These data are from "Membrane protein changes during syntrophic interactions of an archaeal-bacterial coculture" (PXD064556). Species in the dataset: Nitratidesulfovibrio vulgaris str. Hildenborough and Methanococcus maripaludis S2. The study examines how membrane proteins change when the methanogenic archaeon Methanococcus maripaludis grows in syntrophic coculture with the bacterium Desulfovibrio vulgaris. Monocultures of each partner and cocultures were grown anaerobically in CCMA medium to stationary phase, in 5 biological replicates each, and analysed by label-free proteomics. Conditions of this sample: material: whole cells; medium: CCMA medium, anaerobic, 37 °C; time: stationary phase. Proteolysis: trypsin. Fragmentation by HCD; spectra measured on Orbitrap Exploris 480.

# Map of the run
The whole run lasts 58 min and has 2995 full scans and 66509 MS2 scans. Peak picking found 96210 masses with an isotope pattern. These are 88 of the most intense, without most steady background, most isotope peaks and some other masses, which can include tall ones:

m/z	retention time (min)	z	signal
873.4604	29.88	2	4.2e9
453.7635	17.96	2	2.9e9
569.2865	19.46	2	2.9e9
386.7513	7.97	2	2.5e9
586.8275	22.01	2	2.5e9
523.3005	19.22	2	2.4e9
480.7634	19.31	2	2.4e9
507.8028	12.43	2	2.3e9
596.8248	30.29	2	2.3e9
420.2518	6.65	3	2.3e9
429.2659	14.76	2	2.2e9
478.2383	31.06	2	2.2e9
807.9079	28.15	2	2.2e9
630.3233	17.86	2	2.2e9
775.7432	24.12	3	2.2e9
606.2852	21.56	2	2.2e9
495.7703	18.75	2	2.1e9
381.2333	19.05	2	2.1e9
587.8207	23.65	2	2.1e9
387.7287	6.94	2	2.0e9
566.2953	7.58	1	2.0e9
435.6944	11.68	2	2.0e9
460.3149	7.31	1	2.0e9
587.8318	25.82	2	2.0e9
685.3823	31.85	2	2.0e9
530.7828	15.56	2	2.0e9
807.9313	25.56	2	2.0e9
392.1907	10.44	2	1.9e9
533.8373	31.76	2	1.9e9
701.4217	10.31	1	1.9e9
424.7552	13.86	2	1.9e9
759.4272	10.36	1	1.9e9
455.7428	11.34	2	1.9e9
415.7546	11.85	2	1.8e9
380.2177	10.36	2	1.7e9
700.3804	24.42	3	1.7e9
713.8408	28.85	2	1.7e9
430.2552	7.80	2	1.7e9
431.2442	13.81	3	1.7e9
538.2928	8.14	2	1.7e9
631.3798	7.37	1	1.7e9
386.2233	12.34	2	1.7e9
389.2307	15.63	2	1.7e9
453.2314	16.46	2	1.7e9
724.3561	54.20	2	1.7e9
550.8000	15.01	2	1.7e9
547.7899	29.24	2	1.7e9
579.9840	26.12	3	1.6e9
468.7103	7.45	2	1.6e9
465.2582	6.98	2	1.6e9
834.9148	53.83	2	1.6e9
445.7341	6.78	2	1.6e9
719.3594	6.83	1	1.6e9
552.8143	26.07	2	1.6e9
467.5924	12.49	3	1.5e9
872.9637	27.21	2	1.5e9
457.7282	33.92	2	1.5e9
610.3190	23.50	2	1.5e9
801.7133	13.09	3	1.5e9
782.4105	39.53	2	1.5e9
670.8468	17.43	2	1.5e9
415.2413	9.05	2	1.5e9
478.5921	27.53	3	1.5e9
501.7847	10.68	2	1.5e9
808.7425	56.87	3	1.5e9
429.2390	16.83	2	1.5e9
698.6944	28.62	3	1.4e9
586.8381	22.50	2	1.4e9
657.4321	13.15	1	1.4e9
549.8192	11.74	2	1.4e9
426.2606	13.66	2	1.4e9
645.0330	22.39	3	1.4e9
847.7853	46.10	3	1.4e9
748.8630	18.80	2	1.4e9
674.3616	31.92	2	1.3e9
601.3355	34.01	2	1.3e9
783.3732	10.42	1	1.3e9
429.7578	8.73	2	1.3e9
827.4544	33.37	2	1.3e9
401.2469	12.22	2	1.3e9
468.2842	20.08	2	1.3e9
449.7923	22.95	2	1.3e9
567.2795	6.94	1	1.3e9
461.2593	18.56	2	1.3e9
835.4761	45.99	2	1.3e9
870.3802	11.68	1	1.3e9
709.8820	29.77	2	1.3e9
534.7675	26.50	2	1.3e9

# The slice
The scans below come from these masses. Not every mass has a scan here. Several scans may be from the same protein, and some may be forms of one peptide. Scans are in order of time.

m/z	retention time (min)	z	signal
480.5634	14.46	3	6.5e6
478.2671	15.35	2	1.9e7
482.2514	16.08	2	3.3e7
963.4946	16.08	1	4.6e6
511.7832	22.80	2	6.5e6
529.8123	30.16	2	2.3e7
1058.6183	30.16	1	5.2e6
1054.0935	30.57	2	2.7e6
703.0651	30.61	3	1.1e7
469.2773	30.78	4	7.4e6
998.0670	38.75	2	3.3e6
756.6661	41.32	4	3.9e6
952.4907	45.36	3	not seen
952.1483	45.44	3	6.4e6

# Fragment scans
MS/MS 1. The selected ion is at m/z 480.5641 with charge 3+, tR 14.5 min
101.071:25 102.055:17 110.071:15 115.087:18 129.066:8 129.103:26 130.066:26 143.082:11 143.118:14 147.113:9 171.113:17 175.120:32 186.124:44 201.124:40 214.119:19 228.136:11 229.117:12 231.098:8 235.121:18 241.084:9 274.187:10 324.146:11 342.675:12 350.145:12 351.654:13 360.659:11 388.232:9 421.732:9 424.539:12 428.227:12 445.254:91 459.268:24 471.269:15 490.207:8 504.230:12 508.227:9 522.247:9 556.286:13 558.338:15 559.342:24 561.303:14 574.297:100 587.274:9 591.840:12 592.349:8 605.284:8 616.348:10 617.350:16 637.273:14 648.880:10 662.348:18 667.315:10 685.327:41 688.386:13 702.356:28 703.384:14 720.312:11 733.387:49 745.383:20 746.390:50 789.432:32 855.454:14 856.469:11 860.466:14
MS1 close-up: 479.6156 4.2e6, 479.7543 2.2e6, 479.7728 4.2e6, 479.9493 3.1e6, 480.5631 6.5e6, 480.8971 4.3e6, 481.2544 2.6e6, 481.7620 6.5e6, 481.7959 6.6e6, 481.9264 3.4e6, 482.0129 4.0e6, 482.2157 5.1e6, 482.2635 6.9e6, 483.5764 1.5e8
First choice: DPHWTTQEGNVR, secure, 99%
Annotated peaks:
mz,ion
101.071,immonium Q
102.055,immonium E
110.071,immonium H
175.120,y1
274.187,y2
342.675,y6-H2O 2+
350.145,b3
360.659,b6-H2O 2+
388.232,y3
428.227,y4-NH3
445.254,y4
522.247,internal PHWT
556.286,y5-H2O
574.297,y5
637.273,b5
685.327,y6-NH3
702.356,y6
720.312,b6-H2O

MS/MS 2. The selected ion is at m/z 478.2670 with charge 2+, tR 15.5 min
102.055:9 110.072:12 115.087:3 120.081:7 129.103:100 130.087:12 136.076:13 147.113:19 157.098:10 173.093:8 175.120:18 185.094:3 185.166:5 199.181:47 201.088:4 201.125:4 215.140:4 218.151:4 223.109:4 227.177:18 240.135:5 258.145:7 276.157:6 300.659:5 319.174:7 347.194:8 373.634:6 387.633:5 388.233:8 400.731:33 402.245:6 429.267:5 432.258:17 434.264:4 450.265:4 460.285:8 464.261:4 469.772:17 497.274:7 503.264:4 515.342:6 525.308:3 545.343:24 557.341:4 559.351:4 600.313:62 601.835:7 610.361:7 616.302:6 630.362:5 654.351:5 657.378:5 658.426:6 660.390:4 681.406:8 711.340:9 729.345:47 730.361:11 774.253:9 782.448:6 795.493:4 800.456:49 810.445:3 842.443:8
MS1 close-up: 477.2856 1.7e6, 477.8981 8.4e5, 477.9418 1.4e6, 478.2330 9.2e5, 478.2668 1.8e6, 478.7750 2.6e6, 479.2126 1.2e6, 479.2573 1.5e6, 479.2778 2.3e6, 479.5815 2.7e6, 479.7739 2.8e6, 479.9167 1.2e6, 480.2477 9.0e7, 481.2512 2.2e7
First choice: LIEPDNVR, secure, 99%
Annotated peaks:
mz,ion
102.055,immonium E
175.120,y1
199.181,a2
227.177,b2
300.659,y5 2+
388.233,y3
503.264,y4
600.313,y5
711.340,y6-H2O
842.443,y7

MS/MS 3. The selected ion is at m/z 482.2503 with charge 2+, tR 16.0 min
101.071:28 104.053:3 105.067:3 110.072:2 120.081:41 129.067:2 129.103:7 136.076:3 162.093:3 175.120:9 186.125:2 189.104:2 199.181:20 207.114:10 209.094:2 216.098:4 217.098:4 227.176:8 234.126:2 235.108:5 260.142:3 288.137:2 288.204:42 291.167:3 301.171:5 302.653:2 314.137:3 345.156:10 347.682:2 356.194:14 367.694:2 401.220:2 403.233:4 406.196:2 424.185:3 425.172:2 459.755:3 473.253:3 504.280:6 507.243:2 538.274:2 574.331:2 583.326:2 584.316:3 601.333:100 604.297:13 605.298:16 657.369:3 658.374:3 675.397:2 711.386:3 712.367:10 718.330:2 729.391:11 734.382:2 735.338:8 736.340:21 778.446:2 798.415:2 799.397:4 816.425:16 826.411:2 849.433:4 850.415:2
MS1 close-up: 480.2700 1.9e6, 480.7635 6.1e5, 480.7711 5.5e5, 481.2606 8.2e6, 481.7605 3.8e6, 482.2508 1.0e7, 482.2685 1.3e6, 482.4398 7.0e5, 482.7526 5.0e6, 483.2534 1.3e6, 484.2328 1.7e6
First choice: FSQPTDLR, secure, 99%
Annotated peaks:
mz,ion
101.071,immonium Q
120.081,immonium F
175.120,y1
207.114,a2
216.098,internal SQ
217.098,b2-H2O
235.108,b2
288.204,y2
301.171,y5 2+
314.137,internal PTD
345.156,b3-H2O
356.194,y6-H2O 2+
403.233,y3
504.280,y4
583.326,y5-H2O
601.333,y5
711.386,y6-H2O
712.367,y6-NH3
729.391,y6
798.415,y7-H2O
799.397,y7-NH3
816.425,y7

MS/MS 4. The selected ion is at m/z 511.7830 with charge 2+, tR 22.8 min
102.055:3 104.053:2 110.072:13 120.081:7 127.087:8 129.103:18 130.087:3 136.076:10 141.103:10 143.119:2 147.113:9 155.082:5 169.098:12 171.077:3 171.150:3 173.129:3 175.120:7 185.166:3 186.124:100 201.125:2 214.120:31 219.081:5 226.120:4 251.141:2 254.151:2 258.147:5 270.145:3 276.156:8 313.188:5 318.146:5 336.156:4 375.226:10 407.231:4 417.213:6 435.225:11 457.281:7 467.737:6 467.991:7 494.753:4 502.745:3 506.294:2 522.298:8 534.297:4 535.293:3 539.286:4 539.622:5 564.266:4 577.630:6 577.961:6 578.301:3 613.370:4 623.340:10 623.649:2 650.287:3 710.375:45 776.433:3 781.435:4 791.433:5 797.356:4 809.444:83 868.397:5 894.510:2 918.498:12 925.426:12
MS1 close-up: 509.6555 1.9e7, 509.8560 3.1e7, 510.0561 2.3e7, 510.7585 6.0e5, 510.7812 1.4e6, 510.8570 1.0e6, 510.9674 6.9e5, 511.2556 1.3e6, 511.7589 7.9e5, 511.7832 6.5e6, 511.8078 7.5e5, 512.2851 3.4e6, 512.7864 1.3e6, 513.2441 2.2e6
First choice: NVVSTFVEK, secure, 99%
Annotated peaks:
mz,ion
102.055,immonium E
120.081,immonium F
129.103,y1-H2O
130.087,y1-NH3
147.113,y1
186.124,a2
214.120,b2
258.147,y2-H2O
276.156,y2
313.188,b3
318.146,internal STF-H2O
336.156,internal STF
375.226,y3
435.225,internal VSTF
522.298,y4
623.340,y5
710.375,y6
791.433,y7-H2O
809.444,y7

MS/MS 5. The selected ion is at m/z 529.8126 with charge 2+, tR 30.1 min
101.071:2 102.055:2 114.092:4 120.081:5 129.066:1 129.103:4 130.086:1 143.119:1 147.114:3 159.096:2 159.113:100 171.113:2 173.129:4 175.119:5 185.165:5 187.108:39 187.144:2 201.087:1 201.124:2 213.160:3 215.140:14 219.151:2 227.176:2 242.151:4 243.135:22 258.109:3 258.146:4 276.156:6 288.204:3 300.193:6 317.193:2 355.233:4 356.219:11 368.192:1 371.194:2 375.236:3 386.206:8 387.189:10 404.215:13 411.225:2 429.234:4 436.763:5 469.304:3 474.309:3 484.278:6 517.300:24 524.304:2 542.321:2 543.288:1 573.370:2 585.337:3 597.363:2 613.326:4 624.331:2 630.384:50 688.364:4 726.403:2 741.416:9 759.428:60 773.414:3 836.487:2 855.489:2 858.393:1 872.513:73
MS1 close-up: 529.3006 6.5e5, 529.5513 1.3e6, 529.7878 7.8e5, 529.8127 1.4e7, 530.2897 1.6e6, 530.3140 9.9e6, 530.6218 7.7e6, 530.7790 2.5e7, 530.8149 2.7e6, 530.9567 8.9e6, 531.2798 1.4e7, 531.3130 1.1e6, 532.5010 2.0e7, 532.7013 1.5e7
First choice: SVIELLQEK, secure, 99%
Annotated peaks:
mz,ion
101.071,immonium Q
102.055,immonium E
129.103,y1-H2O
130.086,y1-NH3
147.114,y1
159.113,a2
185.165,internal VI-CO
187.108,b2
213.160,internal VI
215.140,internal IE-CO
227.176,internal LL
242.151,internal LQ
243.135,internal IE
258.109,internal QE
258.146,y2-H2O
276.156,y2
300.193,b3
355.233,internal LLQ
356.219,internal IEL
371.194,internal LQE
386.206,y3-H2O
387.189,y3-NH3
404.215,y3
411.225,b4-H2O
429.234,b4
436.763,y7 2+
469.304,internal IELL
484.278,internal ELLQ
517.300,y4
524.304,b5-H2O
542.321,b5
630.384,y5
741.416,y6-H2O
759.428,y6
855.489,y7-NH3
872.513,y7

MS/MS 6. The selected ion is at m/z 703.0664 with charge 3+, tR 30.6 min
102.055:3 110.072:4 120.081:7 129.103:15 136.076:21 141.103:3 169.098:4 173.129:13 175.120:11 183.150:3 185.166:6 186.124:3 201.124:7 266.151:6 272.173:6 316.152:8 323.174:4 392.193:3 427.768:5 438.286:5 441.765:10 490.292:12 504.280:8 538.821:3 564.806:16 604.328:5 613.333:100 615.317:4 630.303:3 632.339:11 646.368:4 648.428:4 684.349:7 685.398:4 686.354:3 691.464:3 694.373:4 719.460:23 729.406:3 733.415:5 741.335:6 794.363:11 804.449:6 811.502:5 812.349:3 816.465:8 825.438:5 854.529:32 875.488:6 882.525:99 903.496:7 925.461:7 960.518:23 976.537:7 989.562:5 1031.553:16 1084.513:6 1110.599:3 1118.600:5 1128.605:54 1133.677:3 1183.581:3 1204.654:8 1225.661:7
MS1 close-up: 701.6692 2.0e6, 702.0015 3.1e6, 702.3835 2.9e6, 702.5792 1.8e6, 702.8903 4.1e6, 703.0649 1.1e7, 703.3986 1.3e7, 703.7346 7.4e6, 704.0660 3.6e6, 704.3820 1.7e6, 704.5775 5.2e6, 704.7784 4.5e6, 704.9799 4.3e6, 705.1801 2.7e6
First choice: APLRPLAYPPAGSLAQSLER, secure, 99%
Annotated peaks:
mz,ion
102.055,immonium E
136.076,immonium Y
141.103,a2
169.098,b2
173.129,internal SL-CO
175.120,y1
201.124,internal SL
266.151,internal PPA
323.174,internal PPAG
438.286,b4
441.765,b8 2+
490.292,b9 2+
504.280,y4
538.821,b10 2+
564.806,y11 2+
604.328,y12-H2O 2+
613.333,y12 2+
615.317,y5-NH3
632.339,y5
646.368,b13 2+
648.428,b6
686.354,y6-NH3
691.464,a7
719.460,b7
816.465,y7
854.529,a8
882.525,b8
903.496,y8
960.518,y9
1031.553,y10
1110.599,y11-H2O
1128.605,y11
1225.661,y12

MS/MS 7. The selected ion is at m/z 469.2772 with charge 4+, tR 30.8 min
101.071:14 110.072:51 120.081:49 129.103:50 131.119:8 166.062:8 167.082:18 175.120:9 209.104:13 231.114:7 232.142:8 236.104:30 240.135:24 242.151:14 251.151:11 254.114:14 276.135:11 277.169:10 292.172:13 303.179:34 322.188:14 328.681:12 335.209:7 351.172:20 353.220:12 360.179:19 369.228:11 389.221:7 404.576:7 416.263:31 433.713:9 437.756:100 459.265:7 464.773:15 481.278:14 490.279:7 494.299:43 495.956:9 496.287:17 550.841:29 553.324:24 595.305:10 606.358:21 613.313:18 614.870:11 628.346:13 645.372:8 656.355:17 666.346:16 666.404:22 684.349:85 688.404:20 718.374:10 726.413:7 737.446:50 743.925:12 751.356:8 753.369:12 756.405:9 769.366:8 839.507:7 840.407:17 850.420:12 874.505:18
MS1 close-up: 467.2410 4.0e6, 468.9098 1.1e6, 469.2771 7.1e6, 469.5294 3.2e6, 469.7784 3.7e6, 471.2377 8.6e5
First choice: EKLQFQIIHALHLAGR, secure, 99%
Annotated peaks:
mz,ion
101.071,immonium Q
110.072,immonium H
120.081,immonium F
175.120,y1
209.104,internal HA
232.142,y2
240.135,b2-H2O
242.151,internal LQ
251.151,internal IH
276.135,internal QF
277.169,y5 2+
292.172,y8 3+
303.179,y3
322.188,internal IHA
353.220,b3-H2O
369.228,y7 2+
389.221,internal LQF
416.263,y4
437.756,y8 2+
464.773,precursor-H2O 4+
481.278,b4-H2O
494.299,y9 2+
550.841,y10 2+
553.324,y5
606.358,y11-NH3 2+
614.870,y11 2+
628.346,b5-H2O
666.404,y6
688.404,y12 2+
737.446,y7
743.925,y13-NH3 2+
756.405,b6-H2O
874.505,y8

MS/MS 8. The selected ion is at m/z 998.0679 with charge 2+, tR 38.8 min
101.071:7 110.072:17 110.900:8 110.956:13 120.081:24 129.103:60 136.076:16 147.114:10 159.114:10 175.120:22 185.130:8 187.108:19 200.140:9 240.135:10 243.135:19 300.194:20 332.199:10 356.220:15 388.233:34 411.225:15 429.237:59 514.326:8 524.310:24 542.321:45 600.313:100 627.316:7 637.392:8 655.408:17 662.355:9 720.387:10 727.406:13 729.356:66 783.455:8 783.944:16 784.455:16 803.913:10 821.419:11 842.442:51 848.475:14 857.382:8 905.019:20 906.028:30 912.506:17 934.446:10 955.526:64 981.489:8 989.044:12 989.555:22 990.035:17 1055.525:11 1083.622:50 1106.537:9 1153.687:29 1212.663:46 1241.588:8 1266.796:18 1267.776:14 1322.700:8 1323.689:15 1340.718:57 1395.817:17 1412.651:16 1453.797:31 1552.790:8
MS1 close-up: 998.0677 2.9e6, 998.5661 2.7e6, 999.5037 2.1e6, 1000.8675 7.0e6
Relative to scan 5, this peptide measures about 936.51 Da heavier. The peaks in common include that scan's b2, b3, b4 and b5. Shifted by that mass, divided by the ion's charge: scan 5's y1 to 1083.622 (y9 here), y2 to 1212.663 (y10 here), y3 to 1340.718 (y11 here), y4 to 1453.797 (y12 here), y7 2+ to 905.019 (y15 2+ here).
First choice: SVIELLQEKLIEPDNVR, secure, 99%
Annotated peaks:
mz,ion
101.071,immonium Q
159.114,a2
175.120,y1
187.108,b2
243.135,internal IE
300.194,b3
356.220,internal IEL
388.233,y3
411.225,b4-H2O
429.237,b4
514.326,a5
524.310,b5-H2O
542.321,b5
600.313,y5
637.392,b6-H2O
655.408,b6
662.355,y11-NH3 2+
727.406,y12 2+
729.356,y6
783.944,y13 2+
842.442,y7
848.475,y14 2+
905.019,y15 2+
912.506,b8
955.526,y8
989.555,precursor-NH3 2+
1083.622,y9
1153.687,b10
1212.663,y10
1322.700,y11-H2O
1323.689,y11-NH3
1340.718,y11
1395.817,b12
1453.797,y12

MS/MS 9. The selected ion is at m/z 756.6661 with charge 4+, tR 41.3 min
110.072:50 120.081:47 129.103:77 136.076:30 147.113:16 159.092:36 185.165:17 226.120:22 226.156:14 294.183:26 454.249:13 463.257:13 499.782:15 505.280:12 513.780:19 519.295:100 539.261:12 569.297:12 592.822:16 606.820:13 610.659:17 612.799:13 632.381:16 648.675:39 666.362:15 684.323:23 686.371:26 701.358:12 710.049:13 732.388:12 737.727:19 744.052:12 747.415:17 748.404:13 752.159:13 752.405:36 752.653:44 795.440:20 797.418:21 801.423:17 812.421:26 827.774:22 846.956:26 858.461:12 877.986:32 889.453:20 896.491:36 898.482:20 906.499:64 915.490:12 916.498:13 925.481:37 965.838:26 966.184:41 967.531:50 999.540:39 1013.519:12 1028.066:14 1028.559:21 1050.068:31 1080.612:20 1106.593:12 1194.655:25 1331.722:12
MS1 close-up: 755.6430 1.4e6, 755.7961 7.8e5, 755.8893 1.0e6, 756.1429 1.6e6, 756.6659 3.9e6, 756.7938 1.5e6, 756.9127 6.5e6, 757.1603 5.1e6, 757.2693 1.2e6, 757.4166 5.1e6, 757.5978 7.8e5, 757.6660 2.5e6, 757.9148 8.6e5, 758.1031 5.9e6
First choice: KPEDVDKLTWGPLNVHNLATYLPQFK, probable, 90%
Annotated peaks:
mz,ion
110.072,immonium H
120.081,immonium F
129.103,y1-H2O
136.076,immonium Y
147.113,y1
159.092,immonium W
226.120,internal PQ
226.156,b2
294.183,y2
454.249,b8-H2O 2+
463.257,b8 2+
513.780,b9 2+
519.295,y4
569.297,b5
606.820,b10 2+
610.659,b16 3+
632.381,y5
648.675,b17 3+
666.362,y11 2+
684.323,b6
686.371,b18 3+
710.049,b19 3+
752.159,precursor-H2O 4+
752.405,precursor-NH3 4+
752.653,precursor-NH3 4+ isotope
795.440,y6
797.418,b14 2+
812.421,b7
846.956,b15 2+
877.986,y15 2+
896.491,y7
906.499,y16 2+
915.490,b16 2+
965.838,y25 3+
967.531,y8
999.540,y17 2+
1050.068,y18 2+
1080.612,y9
1106.593,y19 2+
1194.655,y10
1331.722,y11

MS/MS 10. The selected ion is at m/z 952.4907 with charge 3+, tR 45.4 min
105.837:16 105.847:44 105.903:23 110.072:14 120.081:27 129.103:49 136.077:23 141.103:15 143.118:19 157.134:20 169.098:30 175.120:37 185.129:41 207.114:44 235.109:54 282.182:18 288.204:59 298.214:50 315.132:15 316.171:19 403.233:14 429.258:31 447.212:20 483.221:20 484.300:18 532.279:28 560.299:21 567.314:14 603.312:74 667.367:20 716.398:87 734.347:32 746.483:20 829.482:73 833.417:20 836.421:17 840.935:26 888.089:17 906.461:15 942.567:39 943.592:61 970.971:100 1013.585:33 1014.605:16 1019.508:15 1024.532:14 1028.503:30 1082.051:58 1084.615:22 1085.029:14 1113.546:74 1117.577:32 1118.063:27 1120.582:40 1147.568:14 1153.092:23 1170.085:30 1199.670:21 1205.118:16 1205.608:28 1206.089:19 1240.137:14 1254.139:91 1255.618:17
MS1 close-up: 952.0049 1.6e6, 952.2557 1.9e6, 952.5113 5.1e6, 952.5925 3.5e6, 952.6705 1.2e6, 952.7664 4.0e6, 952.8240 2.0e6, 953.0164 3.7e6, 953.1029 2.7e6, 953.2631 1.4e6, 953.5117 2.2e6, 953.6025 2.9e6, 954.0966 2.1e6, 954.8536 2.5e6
First choice: SFLPALGIDPERFQYTWVSASEGQR picked at isotope +1, probable, 90%
Annotated peaks:
mz,ion
120.081,immonium F
136.077,immonium Y
175.120,y1
207.114,a2
235.109,b2
282.182,internal LPA
315.132,internal EGQ
567.314,internal PALGID
734.347,y7
833.417,y8
836.421,y22 3+
970.971,y16 2+
1019.508,y9
1085.029,y18 2+
1113.546,y19 2+
1170.085,y20 2+
1205.608,y21 2+
1254.139,y22 2+

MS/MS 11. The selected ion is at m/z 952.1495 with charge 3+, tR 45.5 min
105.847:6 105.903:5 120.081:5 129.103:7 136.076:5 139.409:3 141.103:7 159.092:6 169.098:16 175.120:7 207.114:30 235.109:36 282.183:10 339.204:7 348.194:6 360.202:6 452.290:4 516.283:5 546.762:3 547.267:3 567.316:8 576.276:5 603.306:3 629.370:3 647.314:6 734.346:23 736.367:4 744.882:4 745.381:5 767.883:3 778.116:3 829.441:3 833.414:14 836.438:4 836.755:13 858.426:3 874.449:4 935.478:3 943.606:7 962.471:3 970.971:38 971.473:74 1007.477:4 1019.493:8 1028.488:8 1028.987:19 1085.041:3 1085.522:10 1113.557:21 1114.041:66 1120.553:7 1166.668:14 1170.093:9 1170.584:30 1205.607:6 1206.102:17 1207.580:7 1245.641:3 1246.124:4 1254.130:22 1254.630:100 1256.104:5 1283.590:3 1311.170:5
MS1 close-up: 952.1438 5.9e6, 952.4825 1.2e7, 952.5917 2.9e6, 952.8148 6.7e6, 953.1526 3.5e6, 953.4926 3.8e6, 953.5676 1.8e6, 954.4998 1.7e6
First choice: SFLPALGIDPERFQYTWVSASEGQR, secure, 99%
Annotated peaks:
mz,ion
120.081,immonium F
136.076,immonium Y
159.092,immonium W
175.120,y1
207.114,a2
235.109,b2
282.183,internal LPA
339.204,internal PALG
348.194,b3
360.202,y3
452.290,internal PALGI
516.283,b5
567.316,internal PALGID
576.276,y5
629.370,b6
647.314,y6
734.346,y7
833.414,y8
962.471,y16-NH3 2+
970.971,y16 2+
971.473,y16 2+ isotope
1019.493,y9
1028.488,y17 2+
1028.987,y17 2+ isotope
1085.041,y18 2+
1113.557,y19 2+
1120.553,y10
1170.093,y20 2+
1205.607,y21 2+
1206.102,y21 2+ isotope
1254.130,y22 2+
1283.590,y11

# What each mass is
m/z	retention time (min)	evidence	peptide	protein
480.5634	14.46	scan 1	DPHWTTQEGNVR	Hydrogenase, iron-sulfur cluster-binding subunit, putative (Q729F0)
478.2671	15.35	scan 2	LIEPDNVR	Hydrogenase, iron-sulfur cluster-binding subunit, putative (Q729F0)
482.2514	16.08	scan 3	FSQPTDLR	Hydrogenase, iron-sulfur cluster-binding subunit, putative (Q729F0)
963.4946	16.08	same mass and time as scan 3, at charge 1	FSQPTDLR	Hydrogenase, iron-sulfur cluster-binding subunit, putative (Q729F0)
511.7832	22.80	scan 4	NVVSTFVEK	Hydrogenase, iron-sulfur cluster-binding subunit, putative (Q729F0)
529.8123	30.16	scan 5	SVIELLQEK	Hydrogenase, iron-sulfur cluster-binding subunit, putative (Q729F0)
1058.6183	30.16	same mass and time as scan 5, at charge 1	SVIELLQEK	Hydrogenase, iron-sulfur cluster-binding subunit, putative (Q729F0)
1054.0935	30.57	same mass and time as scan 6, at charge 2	APLRPLAYPPAGSLAQSLER	Hydrogenase, iron-sulfur cluster-binding subunit, putative (Q729F0)
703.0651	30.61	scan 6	APLRPLAYPPAGSLAQSLER	Hydrogenase, iron-sulfur cluster-binding subunit, putative (Q729F0)
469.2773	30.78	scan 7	EKLQFQIIHALHLAGR	Hydrogenase, iron-sulfur cluster-binding subunit, putative (Q729F0)
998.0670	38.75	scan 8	SVIELLQEKLIEPDNVR	Hydrogenase, iron-sulfur cluster-binding subunit, putative (Q729F0)
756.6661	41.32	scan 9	KPEDVDKLTWGPLNVHNLATYLPQFK	Hydrogenase, iron-sulfur cluster-binding subunit, putative (Q729F0)
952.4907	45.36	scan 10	SFLPALGIDPERFQYTWVSASEGQR picked at isotope +1	Hydrogenase, iron-sulfur cluster-binding subunit, putative (Q729F0)
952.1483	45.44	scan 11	SFLPALGIDPERFQYTWVSASEGQR	Hydrogenase, iron-sulfur cluster-binding subunit, putative (Q729F0)

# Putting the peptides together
- Scans 1, 2, 3, 4, 5, 6, 7, 8, 9, 10 and 11: 10 peptides of Hydrogenase, iron-sulfur cluster-binding subunit, putative (DVU_2401, Q729F0, Nitratidesulfovibrio vulgaris). These scans cover residues 32-39, 93-117, 120-128, 156-175, 209-234, 249-265 and 406-433 of its 494 residues.